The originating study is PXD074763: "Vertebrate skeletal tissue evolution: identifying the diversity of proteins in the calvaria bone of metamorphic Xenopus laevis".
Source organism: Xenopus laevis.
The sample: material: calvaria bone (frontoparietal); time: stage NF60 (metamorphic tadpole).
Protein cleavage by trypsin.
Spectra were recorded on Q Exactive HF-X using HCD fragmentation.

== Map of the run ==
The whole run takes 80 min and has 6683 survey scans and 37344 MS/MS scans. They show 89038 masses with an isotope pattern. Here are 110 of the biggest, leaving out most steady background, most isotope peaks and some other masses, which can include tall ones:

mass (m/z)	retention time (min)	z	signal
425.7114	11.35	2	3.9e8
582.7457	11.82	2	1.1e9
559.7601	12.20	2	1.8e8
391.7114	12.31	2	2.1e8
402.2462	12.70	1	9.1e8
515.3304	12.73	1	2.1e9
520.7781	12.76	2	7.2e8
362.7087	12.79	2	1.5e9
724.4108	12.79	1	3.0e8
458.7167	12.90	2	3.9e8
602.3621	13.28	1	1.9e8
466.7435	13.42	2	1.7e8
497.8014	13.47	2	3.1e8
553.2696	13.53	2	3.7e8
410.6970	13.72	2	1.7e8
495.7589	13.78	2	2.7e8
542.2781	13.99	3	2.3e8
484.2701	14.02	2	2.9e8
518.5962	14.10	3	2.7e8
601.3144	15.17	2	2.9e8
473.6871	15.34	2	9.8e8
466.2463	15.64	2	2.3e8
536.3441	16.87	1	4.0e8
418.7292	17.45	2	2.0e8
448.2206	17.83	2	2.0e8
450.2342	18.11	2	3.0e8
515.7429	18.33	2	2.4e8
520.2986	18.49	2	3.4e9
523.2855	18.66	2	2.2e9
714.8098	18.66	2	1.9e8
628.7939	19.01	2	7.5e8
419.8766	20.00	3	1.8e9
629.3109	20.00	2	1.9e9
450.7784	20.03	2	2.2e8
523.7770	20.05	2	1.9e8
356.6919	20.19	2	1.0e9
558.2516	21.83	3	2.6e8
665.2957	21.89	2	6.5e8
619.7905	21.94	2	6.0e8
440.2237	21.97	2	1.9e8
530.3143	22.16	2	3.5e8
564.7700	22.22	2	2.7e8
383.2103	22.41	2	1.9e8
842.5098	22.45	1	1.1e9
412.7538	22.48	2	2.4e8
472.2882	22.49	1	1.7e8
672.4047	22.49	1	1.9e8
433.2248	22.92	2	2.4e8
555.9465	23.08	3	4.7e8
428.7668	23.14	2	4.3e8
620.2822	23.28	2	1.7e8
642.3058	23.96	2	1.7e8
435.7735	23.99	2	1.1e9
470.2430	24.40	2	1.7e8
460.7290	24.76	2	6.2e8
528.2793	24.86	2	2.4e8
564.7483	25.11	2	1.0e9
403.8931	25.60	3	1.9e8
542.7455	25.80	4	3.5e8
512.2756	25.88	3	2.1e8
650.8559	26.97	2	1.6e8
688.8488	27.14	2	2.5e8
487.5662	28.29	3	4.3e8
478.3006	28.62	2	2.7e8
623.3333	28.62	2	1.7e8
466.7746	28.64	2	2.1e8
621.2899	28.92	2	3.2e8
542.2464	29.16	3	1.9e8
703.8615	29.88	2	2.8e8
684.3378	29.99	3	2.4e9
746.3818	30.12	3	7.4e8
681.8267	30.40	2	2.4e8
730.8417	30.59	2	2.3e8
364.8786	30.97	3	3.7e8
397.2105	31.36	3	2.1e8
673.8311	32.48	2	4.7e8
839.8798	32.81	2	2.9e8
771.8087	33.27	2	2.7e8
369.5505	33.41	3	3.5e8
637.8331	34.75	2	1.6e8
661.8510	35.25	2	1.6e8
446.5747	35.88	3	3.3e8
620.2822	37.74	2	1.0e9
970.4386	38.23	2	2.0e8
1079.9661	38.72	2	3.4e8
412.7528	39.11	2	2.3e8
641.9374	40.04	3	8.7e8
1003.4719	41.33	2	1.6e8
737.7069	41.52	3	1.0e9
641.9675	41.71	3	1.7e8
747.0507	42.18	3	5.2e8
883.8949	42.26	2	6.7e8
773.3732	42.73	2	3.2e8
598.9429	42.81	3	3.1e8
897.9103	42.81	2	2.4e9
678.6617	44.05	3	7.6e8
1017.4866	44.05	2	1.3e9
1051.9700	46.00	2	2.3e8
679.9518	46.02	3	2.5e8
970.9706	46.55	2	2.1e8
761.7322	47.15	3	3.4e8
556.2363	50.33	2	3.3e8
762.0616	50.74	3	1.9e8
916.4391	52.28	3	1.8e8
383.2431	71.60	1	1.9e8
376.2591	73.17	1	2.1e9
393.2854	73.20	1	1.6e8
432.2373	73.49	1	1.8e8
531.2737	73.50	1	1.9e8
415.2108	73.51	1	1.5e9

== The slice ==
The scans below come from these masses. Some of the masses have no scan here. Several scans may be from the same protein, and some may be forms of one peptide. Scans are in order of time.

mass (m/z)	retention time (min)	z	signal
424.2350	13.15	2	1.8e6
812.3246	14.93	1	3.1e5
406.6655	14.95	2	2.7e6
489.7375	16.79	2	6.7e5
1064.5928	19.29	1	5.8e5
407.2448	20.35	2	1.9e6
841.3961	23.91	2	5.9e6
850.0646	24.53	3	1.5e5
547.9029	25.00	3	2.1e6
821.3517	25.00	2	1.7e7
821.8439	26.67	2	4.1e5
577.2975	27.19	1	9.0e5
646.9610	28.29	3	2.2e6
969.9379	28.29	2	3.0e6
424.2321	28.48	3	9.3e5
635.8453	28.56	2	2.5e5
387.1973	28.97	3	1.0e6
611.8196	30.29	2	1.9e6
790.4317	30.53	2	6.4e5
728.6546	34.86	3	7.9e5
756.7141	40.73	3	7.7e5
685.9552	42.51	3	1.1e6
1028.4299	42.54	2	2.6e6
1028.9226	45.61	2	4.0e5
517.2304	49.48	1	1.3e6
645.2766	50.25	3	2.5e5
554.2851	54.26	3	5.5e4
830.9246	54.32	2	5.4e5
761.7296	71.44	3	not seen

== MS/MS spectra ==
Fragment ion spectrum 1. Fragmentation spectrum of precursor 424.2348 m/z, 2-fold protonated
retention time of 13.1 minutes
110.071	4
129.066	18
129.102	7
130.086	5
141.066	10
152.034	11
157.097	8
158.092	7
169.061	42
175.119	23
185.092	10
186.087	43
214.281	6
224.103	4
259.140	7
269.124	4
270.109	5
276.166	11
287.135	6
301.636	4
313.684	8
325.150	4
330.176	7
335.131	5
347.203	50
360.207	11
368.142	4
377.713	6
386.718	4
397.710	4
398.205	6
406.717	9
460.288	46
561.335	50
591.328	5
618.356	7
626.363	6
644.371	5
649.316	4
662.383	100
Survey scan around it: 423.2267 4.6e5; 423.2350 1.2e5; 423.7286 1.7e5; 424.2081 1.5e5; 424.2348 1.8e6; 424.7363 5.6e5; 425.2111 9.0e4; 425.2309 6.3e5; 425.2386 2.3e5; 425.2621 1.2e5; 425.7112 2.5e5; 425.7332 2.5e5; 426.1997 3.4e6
Assignments: 662.383 y6+, 561.335 y5+, 347.203 y3+, 460.288 y4+, 186.087 b2+, 169.061 b2-NH3+, 175.119 y1+, 276.166 y2+, 259.140 a3+, 330.176 y3-NH3+, 158.092 a2+, 287.135 b3+, 644.371 y6-H2O+, 270.109 b3-NH3+, 269.124 b3-H2O+, 386.718 y7-H2O++
Candidates:
* GQTTLATR (high)

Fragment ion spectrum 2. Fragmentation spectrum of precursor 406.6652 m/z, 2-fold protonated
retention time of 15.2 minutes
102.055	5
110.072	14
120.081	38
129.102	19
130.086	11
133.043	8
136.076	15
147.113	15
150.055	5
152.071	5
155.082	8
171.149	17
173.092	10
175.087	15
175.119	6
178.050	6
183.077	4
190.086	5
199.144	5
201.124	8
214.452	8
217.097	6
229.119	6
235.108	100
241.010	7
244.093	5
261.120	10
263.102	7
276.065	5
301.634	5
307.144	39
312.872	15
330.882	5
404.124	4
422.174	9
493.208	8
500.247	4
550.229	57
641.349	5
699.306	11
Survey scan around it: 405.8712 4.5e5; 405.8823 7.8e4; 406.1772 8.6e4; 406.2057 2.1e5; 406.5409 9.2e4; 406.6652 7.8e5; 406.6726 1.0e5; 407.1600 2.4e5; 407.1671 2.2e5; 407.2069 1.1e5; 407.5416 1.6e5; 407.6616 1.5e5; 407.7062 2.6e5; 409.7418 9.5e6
Assignments: 235.108 a2+, 550.229 y5+, 307.144 y2+, 120.081 imm(F), 129.102 y1-H2O+, 147.113 y1+, 130.086 y1-NH3+, 422.174 y3+, 493.208 y4+, 133.043 imm(C(cam)), 263.102 b2+, 276.065 internal DC(+57.02), 244.093 internal GAD, 404.124 internal GADC(+57.02)
Candidates:
* DFGADC(+57.02)K (fairly high)

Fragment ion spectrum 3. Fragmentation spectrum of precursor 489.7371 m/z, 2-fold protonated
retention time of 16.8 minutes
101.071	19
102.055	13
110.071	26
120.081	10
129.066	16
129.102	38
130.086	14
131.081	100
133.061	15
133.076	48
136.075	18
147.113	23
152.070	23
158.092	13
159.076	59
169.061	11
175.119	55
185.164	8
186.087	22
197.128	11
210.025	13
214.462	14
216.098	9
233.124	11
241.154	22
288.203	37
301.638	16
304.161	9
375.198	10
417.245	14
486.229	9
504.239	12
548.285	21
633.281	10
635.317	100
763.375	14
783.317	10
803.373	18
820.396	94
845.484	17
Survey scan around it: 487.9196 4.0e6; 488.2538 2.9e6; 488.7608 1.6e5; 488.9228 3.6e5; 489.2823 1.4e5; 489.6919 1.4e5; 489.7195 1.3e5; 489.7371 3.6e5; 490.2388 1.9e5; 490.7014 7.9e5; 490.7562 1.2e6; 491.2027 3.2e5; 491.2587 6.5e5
Assignments: 131.081 a2+, 635.317 y5+, 820.396 y7+, 159.076 b2+, 175.119 y1+, 288.203 y2+, 186.087 internal GQ, 548.285 y4+, 101.071 imm(Q), 803.373 y7-NH3+, 129.066 internal AG, 417.245 y3+, 763.375 y6+, 158.092 y1-NH3+, 102.055 imm(E), 216.098 b3+
Candidates:
* SAGQSMELR (high)

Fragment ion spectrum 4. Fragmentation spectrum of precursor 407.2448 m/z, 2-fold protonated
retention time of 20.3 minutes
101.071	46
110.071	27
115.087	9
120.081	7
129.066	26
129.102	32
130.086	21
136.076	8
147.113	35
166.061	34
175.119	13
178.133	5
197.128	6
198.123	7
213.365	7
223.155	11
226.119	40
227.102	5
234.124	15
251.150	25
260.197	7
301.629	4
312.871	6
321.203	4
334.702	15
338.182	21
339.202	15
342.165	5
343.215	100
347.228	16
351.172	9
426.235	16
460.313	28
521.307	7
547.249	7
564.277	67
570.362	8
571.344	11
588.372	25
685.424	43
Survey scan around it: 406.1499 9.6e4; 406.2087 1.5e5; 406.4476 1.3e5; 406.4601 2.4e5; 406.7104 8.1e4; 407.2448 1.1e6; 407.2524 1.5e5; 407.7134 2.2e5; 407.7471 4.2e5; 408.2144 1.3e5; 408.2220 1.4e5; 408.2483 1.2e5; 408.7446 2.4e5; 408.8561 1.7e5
Assignments: 343.215 y6++, 101.071 a2+, 685.424 y6+, 226.119 b3+, 147.113 y1+, 129.102 y1-H2O+, 460.313 y4+, 129.066 b2+, 588.372 y5+, 130.086 y1-NH3+, 426.235 internal PQIS, 347.228 y3+, 334.702 y6-NH3++, 339.202 internal PQI, 571.344 y5-NH3+, 570.362 y5-H2O+, 198.123 a3+, 260.197 y2+
Candidates:
* GAPQISIK (high)

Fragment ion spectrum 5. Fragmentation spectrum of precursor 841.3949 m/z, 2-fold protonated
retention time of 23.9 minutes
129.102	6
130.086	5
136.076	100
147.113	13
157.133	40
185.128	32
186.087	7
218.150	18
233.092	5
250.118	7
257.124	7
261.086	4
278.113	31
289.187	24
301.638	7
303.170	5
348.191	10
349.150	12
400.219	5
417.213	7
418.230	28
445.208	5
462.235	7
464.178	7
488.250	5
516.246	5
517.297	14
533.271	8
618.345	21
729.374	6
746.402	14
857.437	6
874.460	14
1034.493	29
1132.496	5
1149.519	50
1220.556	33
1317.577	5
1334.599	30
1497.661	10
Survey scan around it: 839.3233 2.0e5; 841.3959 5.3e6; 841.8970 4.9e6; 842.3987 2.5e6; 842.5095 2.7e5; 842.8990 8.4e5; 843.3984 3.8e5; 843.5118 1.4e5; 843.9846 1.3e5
Assignments: 136.076 imm(Y), 1149.519 y10+, 157.133 a2+, 1220.556 y11+, 185.128 b2+, 278.113 internal YN, 1334.599 y12+, 1034.493 y9+, 418.230 y4+, 289.187 y3+, 618.345 y6+, 218.150 y2+, 746.402 y7+, 874.460 y8+, 517.297 y5+, 147.113 y1+, 349.150 internal YNA, 348.191 b3+, 1497.661 y13+, 533.271 b5+, 250.118 internal YN-CO, 186.087 internal NA, 257.124 internal QQ, 464.178 internal YNAD, 462.235 b4+, 129.102 y1-H2O+, 857.437 y8-NH3+, 729.374 y7-NH3+, 445.208 b4-NH3+, 516.246 b5-NH3+, 400.219 y4-H2O+, 130.086 y1-NH3+, 1132.496 y10-NH3+, 1317.577 y12-NH3+
Candidates:
* ALYNADC(+57.02)QQTVEAAK (high)

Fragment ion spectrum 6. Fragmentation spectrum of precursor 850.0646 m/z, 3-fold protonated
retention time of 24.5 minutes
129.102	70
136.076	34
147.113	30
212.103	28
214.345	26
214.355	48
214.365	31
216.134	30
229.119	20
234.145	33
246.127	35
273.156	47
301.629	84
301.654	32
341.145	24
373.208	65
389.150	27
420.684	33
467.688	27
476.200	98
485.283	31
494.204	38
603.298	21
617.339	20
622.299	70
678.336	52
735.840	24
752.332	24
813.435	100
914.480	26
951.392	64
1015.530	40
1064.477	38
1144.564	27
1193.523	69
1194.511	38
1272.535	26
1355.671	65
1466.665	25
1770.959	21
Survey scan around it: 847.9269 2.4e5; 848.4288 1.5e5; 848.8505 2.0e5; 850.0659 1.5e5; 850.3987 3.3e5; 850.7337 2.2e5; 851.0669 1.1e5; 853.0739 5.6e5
Assignments: 813.435 y7+, 476.200 b9++, 129.102 y1-H2O+, 1193.523 b11+, 1355.671 y12+, 373.208 y3+, 951.392 b9+, 678.336 y12++, 1015.530 y9+, 1064.477 b10+, 147.113 y1+, 212.103 internal PN, 1144.564 y10+, 467.688 b9-NH3++, 914.480 y8+, 341.145 internal EPN, 603.298 y5+
Candidates:
* TPNHDGSNQIEPNETTPLTEPEK (fairly high)

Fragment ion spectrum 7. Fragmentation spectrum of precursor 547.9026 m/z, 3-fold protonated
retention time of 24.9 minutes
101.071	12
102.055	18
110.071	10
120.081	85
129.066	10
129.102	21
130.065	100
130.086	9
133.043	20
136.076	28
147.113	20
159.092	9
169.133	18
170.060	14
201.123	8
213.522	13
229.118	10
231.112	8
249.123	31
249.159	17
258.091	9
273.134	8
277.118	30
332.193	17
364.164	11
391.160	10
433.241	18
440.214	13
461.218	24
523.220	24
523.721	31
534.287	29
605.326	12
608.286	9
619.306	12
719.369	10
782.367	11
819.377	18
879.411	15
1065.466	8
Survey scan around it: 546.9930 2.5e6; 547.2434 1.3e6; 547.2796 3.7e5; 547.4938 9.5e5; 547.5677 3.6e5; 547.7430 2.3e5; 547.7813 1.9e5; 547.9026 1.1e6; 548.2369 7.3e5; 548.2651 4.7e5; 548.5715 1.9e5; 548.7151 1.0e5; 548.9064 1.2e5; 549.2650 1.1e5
Assignments: 120.081 imm(F), 249.123 a2+, 277.118 b2+, 534.287 y5+, 129.102 y1-H2O+, 133.043 imm(C(cam)), 147.113 y1+, 102.055 imm(E), 433.241 y4+, 332.193 y3+, 605.326 y6+, 101.071 imm(Q), 719.369 y7+, 391.160 b3+, 159.092 imm(W), 130.086 y1-NH3+, 1065.466 y10+
Candidates:
* FENWGEC(+57.02)NATTGQK (high)

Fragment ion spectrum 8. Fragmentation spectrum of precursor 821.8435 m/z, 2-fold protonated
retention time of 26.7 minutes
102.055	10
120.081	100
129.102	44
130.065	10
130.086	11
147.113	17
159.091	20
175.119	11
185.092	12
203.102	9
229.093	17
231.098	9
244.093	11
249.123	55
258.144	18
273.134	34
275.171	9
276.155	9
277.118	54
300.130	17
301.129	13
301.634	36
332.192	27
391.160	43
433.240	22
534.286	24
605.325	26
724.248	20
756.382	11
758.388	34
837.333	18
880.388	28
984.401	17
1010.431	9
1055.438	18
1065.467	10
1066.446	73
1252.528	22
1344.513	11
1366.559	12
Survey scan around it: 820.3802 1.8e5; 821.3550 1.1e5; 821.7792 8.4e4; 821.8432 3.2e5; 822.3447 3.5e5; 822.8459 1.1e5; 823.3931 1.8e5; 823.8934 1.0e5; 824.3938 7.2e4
Relative to scan 7, this peptide measures about 0.99 Da heavier. Recurring here: that scan's b2+, b3+, y1+, y3+, y4+, y5+ and y6+. Moved by the same mass: that scan's y10+ to 1066.446.
Assignments: 120.081 imm(F), 1066.446 y10+, 249.123 a2+, 277.118 b2+, 129.102 y1-H2O+, 391.160 b3+, 273.134 internal NW-CO, 880.388 y8+, 332.192 y3+, 605.325 y6+, 534.286 y5+, 433.240 y4+, 1252.528 y11+, 159.091 imm(W), 258.144 y2-NH3+, 147.113 y1+, 301.129 internal NW, 185.092 internal TT-H2O, 1366.559 y12+, 244.093 internal EN, 130.086 y1-NH3+, 102.055 imm(E), 275.171 y2+, 203.102 internal TT
Candidates:
* FENWGEC(+57.02)N(+0.98)ATTGQK (high)

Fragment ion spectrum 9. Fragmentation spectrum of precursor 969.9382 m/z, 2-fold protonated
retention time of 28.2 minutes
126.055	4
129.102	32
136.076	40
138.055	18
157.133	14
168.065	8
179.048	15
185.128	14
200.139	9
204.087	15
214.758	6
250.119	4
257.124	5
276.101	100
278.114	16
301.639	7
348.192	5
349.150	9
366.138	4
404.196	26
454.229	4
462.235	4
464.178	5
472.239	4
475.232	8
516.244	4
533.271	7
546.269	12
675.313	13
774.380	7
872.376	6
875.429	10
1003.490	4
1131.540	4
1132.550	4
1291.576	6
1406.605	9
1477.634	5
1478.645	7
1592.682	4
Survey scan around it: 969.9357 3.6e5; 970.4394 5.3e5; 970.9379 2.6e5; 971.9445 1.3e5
Compared with scan 5, this peptide measures about 257.09 Da heavier. The peaks in common include that scan's b2+, b3+, b4+ and b5+. Shifted by that mass: scan 5's y1+ to 404.196 (y3+ here), y2+ to 475.232 (y4+ here), y3+ to 546.269 (y5+ here), y4+ to 675.313 (y6+ here), y5+ to 774.380 (y7+ here).
Assignments: 276.101 y2+, 136.076 imm(Y), 404.196 y3+, 278.114 internal YN, 179.048 y1+, 157.133 a2+, 185.128 b2+, 675.313 y6+, 546.269 y5+, 875.429 y8+, 349.150 internal YNA, 200.139 internal AK, 1406.605 y12+, 475.232 y4+, 533.271 b5+, 1478.645 y13+ 13C, 774.380 y7+, 1291.576 y11+, 464.178 internal YNAD, 348.192 b3+, 257.124 internal QQ, 1477.634 y13+, 1003.490 y9+, 516.244 b5-NH3+, 1132.550 y10+ 13C, 462.235 b4+, 1131.540 y10+, 250.119 internal YN-CO
Candidates:
* ALYNADC(+57.02)QQTVEAAKPC(+57.02) (high)

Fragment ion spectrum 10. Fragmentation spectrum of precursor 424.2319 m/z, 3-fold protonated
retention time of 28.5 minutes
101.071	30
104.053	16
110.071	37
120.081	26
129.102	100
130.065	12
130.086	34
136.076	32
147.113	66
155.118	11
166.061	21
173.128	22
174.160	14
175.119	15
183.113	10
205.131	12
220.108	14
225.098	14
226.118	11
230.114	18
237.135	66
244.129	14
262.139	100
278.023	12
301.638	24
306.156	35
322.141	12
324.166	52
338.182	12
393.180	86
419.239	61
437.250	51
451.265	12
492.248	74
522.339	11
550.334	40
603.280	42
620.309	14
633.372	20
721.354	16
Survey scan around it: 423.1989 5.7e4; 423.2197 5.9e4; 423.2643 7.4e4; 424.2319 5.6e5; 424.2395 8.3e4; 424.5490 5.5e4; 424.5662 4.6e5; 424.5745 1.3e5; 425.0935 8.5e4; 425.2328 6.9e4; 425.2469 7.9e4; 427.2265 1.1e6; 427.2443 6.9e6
Assignments: 129.102 y1-H2O+, 262.139 y2+, 393.180 y3+, 492.248 y4+, 237.135 b2+, 147.113 y1+, 419.239 b4-H2O+, 324.166 b3+, 437.250 b4+, 603.280 y5-NH3+, 550.334 b5+, 110.071 imm(H), 306.156 b3-H2O+, 130.086 y1-NH3+, 101.071 imm(Q), 633.372 b6-H2O+, 230.114 internal TQ, 721.354 y6+, 104.053 imm(M), 225.098 internal HS, 620.309 y5+, 244.129 y2-H2O+, 338.182 internal HSI, 451.265 internal HSIL, 522.339 a5+
Candidates:
* VHSILTQVMDK (high)

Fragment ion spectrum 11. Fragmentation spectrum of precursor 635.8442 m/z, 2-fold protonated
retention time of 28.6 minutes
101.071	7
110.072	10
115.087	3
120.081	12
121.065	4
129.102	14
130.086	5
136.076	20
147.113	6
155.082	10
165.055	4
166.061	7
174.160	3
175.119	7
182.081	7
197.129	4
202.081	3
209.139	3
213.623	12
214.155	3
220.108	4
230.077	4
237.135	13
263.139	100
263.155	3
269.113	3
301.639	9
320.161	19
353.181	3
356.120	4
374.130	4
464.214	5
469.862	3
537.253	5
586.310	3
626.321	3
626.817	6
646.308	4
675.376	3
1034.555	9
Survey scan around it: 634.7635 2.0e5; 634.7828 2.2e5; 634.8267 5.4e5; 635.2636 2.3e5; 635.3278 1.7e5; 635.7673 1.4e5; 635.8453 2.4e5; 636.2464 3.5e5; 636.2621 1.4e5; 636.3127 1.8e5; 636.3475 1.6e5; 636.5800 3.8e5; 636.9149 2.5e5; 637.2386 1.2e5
Assignments: 129.102 y1-H2O+, 237.135 b2+, 110.072 imm(H), 1034.555 y9+, 101.071 imm(Q), 147.113 y1+, 130.086 y1-NH3+, 209.139 a2+, 586.310 y10++
Candidates:
* VHSILTQVMDK (fairly high)

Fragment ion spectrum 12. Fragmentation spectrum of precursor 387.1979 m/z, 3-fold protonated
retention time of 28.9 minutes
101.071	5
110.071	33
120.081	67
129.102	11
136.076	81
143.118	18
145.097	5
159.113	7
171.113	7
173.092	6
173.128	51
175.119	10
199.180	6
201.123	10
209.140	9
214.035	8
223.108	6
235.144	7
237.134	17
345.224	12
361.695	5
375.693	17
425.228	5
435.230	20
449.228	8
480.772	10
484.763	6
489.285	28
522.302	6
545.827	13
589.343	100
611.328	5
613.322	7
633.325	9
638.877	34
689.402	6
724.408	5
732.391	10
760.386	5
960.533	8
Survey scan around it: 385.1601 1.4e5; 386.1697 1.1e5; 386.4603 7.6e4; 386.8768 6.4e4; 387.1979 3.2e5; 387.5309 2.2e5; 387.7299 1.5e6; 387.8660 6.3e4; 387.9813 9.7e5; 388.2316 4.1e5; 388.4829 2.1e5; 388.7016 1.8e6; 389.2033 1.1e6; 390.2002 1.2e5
Assignments: none made
Candidates: no peptide assigned

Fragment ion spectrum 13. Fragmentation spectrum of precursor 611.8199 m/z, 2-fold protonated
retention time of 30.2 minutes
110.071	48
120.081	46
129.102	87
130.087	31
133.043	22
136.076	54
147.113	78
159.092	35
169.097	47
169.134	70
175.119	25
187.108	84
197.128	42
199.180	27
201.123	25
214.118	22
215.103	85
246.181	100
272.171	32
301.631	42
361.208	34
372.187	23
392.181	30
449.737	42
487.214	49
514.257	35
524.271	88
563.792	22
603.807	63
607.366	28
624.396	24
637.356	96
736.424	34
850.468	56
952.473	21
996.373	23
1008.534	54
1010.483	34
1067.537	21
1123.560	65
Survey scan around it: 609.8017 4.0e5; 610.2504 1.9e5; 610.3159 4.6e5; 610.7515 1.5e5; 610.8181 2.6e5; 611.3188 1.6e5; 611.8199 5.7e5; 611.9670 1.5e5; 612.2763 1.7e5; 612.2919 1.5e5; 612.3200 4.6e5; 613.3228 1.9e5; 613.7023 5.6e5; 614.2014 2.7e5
Assignments: 246.181 y2+, 637.356 y5+, 524.271 y4+, 129.102 y1-H2O+, 215.103 b2+, 187.108 a2+, 147.113 y1+, 1123.560 y10+, 850.468 y7+, 136.076 imm(Y), 1008.534 y9+, 487.214 b5+, 361.208 y3+, 736.424 y6+, 130.087 y1-NH3+, 392.181 internal IYD, 372.187 internal GTNV, 214.118 internal NV
Candidates:
* VDGTNVIYDVK (high)

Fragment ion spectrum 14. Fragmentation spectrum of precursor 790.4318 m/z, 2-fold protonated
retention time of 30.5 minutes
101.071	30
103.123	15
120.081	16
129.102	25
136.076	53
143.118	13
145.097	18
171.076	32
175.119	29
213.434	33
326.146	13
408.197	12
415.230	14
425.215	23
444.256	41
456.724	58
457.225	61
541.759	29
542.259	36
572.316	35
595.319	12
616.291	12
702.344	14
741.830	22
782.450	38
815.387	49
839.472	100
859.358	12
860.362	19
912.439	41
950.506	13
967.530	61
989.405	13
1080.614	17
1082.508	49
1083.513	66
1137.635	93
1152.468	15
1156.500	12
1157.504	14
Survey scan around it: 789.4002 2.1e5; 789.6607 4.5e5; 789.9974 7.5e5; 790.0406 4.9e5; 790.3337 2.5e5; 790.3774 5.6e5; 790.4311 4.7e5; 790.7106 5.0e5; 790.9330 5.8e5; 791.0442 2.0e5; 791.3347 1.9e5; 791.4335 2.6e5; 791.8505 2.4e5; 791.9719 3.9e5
Assignments: 839.472 y9+, 1137.635 y12+, 967.530 y10+, 444.256 y4+, 782.450 y8+, 572.316 y6+, 101.071 imm(Q), 175.119 y1+, 425.215 b6-H2O+, 1080.614 y11+, 950.506 y10-NH3+, 326.146 b5-H2O+, 595.319 b8-H2O+
Candidates:
* GTAGGVGLQGPIGAP(+15.99)GVR (low)

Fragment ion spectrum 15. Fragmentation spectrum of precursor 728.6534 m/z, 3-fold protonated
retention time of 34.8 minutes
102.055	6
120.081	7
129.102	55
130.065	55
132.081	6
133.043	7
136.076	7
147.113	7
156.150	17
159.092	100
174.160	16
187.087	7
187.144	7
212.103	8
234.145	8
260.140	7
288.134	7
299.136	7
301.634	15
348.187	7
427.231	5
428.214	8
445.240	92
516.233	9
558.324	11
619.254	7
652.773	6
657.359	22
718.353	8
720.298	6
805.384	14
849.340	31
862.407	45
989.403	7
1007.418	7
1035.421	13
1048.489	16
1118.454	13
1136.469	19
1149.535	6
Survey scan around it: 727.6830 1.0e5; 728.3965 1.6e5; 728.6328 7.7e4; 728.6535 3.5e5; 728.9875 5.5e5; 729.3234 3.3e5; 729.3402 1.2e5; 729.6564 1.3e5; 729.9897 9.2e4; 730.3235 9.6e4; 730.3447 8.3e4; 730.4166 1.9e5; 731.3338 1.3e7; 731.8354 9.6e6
Assignments: 159.092 imm(W), 445.240 y4+, 129.102 y1-H2O+, 862.407 y8+, 849.340 b8+, 1136.469 b10+, 1048.489 y9+, 805.384 y7+, 1118.454 b10-H2O+, 1035.421 b9+, 558.324 y5+, 516.233 y9-NH3++, 212.103 internal PN, 718.353 y6+, 234.145 y2+, 428.214 y4-NH3+, 288.134 internal WT, 147.113 y1+, 120.081 b3-H2O++, 299.136 internal PNS, 1007.418 a9+, 348.187 y3+, 133.043 imm(C(cam)), 260.140 internal WT-CO, 619.254 b6+, 720.298 b7+, 102.055 imm(E), 652.773 b11-H2O++, 1149.535 y10+, 427.231 y4-H2O+
Candidates:
* KGASDC(+57.02)TEWTWGSC(+57.02)IPNSK (high)

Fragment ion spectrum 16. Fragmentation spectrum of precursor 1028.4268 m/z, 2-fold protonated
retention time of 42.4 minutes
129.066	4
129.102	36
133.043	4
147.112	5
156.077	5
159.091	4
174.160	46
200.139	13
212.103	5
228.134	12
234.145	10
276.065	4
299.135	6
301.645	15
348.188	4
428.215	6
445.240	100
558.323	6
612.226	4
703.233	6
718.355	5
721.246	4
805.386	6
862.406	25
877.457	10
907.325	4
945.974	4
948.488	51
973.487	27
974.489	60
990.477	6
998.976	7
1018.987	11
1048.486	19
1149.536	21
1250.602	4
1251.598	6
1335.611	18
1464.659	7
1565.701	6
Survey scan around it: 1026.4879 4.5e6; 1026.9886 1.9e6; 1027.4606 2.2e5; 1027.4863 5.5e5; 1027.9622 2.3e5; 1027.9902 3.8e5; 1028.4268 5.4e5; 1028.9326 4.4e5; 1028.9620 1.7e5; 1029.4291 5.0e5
Compared with scan 15, this peptide measures about 128.10 Da lighter. Recurring here: scan 15's y3+, y4+, y5+, y6+, y7+, y8+, y9+ and y10+. Moved by the same mass: that scan's b8+ to 721.246 (b7+ here), b9+ to 907.325 (b8+ here).
Assignments: 445.240 y4+, 129.102 y1-H2O+, 862.406 y8+, 1149.536 y10+, 1048.486 y9+, 1335.611 y11+, 234.145 y2+, 1464.659 y12+, 1565.701 y13+, 299.135 internal PNS, 558.323 y5+, 428.215 y4-NH3+, 703.233 b7-H2O+, 805.386 y7+, 212.103 internal PN, 147.112 y1+, 718.355 y6+, 133.043 imm(C(cam)), 907.325 b8+, 129.066 b2+, 276.065 internal DC(+57.02), 721.246 b7+, 348.188 y3+, 159.091 imm(W)
Candidates:
* GASDC(+57.02)TEWTWGSC(+57.02)IPNSK (high)

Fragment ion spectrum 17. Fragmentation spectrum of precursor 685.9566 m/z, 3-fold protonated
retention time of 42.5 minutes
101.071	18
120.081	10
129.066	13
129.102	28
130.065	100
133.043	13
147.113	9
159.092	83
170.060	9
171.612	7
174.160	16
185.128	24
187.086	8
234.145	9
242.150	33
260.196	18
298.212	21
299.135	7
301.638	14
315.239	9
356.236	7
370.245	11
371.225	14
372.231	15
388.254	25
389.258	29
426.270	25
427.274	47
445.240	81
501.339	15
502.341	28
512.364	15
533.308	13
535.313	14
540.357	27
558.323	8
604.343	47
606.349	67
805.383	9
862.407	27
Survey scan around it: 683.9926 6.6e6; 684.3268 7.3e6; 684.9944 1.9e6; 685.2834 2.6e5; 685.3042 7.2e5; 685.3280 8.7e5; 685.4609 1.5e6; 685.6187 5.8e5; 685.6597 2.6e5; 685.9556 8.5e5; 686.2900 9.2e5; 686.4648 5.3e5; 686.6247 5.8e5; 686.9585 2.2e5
Same neutral mass as scan 16, at another charge and at about the same time. Shared peaks include scan 16's b2+, y1+, y2+, y4+, y5+, y7+ and y8+.
Assignments: 159.092 imm(W), 445.240 y4+, 129.102 y1-H2O+, 862.407 y8+, 101.071 a2+, 129.066 b2+, 133.043 imm(C(cam)), 234.145 y2+, 147.113 y1+, 805.383 y7+, 558.323 y5+, 299.135 internal PNS
Candidates:
* GASDC(+57.02)TEWTWGSC(+57.02)IPNSK (fairly high)

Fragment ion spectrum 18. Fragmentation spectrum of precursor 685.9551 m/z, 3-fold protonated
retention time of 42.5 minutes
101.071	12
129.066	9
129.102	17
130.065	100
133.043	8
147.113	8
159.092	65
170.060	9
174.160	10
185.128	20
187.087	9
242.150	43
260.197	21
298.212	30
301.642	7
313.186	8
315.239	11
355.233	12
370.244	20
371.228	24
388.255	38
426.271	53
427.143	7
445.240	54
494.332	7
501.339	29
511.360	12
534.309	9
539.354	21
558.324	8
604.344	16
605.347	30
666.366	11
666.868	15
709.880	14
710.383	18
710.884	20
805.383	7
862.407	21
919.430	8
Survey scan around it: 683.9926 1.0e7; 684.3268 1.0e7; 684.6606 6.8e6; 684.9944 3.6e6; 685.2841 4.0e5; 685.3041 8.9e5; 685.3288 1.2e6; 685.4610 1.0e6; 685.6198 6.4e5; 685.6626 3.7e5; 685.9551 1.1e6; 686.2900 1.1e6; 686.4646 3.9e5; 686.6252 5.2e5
The same neutral mass as scan 16, at another charge and at about the same time. The peaks in common include scan 16's b2+, y1+, y4+, y5+, y7+ and y8+.
Assignments: 159.092 imm(W), 445.240 y4+, 862.407 y8+, 129.102 y1-H2O+, 101.071 a2+, 129.066 b2+, 133.043 imm(C(cam)), 558.324 y5+, 147.113 y1+, 805.383 y7+
Candidates:
* GASDC(+57.02)TEWTWGSC(+57.02)IPNSK (fairly high)

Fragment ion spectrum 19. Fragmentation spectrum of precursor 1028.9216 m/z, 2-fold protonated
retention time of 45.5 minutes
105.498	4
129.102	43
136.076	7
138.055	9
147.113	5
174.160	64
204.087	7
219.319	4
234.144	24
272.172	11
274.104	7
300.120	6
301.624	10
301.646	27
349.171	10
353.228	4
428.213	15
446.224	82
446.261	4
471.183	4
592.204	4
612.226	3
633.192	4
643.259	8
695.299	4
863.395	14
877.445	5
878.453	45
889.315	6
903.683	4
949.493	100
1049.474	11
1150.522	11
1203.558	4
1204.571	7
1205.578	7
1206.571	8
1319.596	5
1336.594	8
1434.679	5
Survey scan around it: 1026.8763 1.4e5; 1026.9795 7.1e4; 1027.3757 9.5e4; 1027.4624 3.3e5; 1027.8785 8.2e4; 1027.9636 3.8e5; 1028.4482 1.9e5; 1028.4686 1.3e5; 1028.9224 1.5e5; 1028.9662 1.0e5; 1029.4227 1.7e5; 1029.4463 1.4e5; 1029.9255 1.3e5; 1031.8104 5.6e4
Compared with scan 17, this peptide measures about 0.98 Da heavier. The peaks in common include scan 17's y1+ and y2+. Shifted by that mass: scan 17's y4+ to 446.224, y8+ to 863.395.
Assignments: 446.224 y4+, 129.102 y1-H2O+, 234.144 y2+, 428.213 y4-H2O+, 863.395 y8+, 1049.474 y9+, 1150.522 y10+, 349.171 y3+, 1336.594 y11+, 274.104 internal ASD, 300.120 internal PN(+0.98)S, 889.315 b8-H2O+, 147.113 y1+, 592.204 b6+
Candidates:
* GASDC(+57.02)TEWTWGSC(+57.02)IPN(+0.98)SK (high)

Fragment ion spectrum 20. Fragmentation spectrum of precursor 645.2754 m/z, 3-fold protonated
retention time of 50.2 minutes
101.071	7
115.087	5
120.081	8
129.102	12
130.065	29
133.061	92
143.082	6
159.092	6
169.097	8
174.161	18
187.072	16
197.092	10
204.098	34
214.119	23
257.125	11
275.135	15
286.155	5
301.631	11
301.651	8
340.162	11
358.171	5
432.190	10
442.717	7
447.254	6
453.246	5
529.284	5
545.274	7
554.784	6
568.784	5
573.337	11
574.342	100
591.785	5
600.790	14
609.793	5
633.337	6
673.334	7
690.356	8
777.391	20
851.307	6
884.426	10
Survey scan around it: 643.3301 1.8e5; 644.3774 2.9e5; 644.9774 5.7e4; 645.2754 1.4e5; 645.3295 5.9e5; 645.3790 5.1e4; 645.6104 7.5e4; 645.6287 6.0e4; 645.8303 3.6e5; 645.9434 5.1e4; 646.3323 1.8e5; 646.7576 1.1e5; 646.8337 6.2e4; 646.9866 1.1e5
Assignments: none made
Candidates: unassigned

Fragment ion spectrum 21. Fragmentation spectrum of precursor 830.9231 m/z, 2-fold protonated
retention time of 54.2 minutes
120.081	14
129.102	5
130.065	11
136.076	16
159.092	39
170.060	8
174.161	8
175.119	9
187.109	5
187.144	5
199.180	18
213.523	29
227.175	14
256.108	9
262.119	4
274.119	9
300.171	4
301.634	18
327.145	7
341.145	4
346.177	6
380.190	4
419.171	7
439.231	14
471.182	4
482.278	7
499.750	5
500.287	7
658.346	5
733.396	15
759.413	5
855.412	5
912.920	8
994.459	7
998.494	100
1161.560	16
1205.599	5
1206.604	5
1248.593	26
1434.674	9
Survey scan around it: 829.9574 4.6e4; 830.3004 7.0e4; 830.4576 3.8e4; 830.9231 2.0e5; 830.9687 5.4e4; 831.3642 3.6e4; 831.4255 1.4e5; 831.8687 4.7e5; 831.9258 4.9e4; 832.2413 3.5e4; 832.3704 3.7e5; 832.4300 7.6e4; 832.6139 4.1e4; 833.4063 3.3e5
Assignments: 998.494 y8+, 159.092 imm(W), 1248.593 y10+, 199.180 a2+, 136.076 imm(Y), 1161.560 y9+, 439.231 y3+, 227.175 b2+, 1434.674 y11+, 274.119 internal WS, 175.119 y1+, 256.108 internal WS-H2O, 482.278 b4-H2O+, 500.287 b4+, 499.750 y8++, 300.171 internal LW
Candidates:
* ILWSYPAYLDTYR (high)

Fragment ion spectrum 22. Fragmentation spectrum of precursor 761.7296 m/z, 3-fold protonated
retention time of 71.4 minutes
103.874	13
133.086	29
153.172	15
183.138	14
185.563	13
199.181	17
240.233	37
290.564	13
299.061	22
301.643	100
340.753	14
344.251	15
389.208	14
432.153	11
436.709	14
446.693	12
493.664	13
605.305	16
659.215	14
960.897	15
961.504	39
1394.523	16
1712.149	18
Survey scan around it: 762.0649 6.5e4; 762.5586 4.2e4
Assignments: none made
Candidates: unassigned

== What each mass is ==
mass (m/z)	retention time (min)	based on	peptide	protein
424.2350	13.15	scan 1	GQTTLATR	pdgfrl.L
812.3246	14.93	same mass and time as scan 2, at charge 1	DFGADC(+57.02)K	mdk-b
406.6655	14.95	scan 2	DFGADC(+57.02)K	mdk-b
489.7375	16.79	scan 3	SAGQSMELR	pdgfrl.L
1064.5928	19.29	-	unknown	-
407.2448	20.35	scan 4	GAPQISIK	pdgfrl.L
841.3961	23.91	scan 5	ALYNADC(+57.02)QQTVEAAK	mdk-b
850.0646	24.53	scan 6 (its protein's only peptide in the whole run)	TPNHDGSNQIEPNETTPLTEPEK	ncam1-a (rests on one peptide)
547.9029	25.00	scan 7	FENWGEC(+57.02)NATTGQK	mdk-b (or a close relative)
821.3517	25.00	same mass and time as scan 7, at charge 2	FENWGEC(+57.02)NATTGQK	mdk-b (or a close relative)
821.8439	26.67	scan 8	FENWGEC(+57.02)N(+0.98)ATTGQK	mdk-b (or a close relative)
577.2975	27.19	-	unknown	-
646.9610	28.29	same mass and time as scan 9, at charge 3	ALYNADC(+57.02)QQTVEAAKPC(+57.02)	mdk-b
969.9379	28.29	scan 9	ALYNADC(+57.02)QQTVEAAKPC(+57.02)	mdk-b
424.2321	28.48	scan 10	VHSILTQVMDK	pdgfrl.L
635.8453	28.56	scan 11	VHSILTQVMDK	pdgfrl.L
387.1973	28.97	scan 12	unknown	-
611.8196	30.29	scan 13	VDGTNVIYDVK	pdgfrl.L
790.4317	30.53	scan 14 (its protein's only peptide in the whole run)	GTAGGVGLQGPIGAP(+15.99)GVR (only a guess)	col9a3.L, if the peptide is right (rests on one peptide)
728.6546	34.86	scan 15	KGASDC(+57.02)TEWTWGSC(+57.02)IPNSK	mdk-b (or a close relative)
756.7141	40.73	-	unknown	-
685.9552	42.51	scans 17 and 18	GASDC(+57.02)TEWTWGSC(+57.02)IPNSK	mdk-b (or a close relative)
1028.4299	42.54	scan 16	GASDC(+57.02)TEWTWGSC(+57.02)IPNSK	mdk-b (or a close relative)
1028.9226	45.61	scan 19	GASDC(+57.02)TEWTWGSC(+57.02)IPN(+0.98)SK	mdk-b (or a close relative)
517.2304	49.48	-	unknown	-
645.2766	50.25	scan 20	unknown	-
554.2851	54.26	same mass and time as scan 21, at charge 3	ILWSYPAYLDTYR	pdgfrl.L
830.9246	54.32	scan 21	ILWSYPAYLDTYR	pdgfrl.L
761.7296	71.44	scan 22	unknown	-

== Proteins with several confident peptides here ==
- Scans 1, 3, 4, 10, 11, 13 and 21: 6 peptides of Platelet-derived growth factor receptor-like protein (pdgfrl.L, Q6INL1). These scans cover residues 62-72, 85-93, 99-111, 216-226, 250-257 and 362-369 of its 373 residues.
- Scans 2, 5, 7, 8, 9, 15, 16, 17, 18 and 19: 6 peptides of Midkine-B (mdk-b, P48531). These scans cover residues 31-49, 78-84, 87-100 and 109-125 of its 142 residues. 3 of the peptides could also come from a close relative.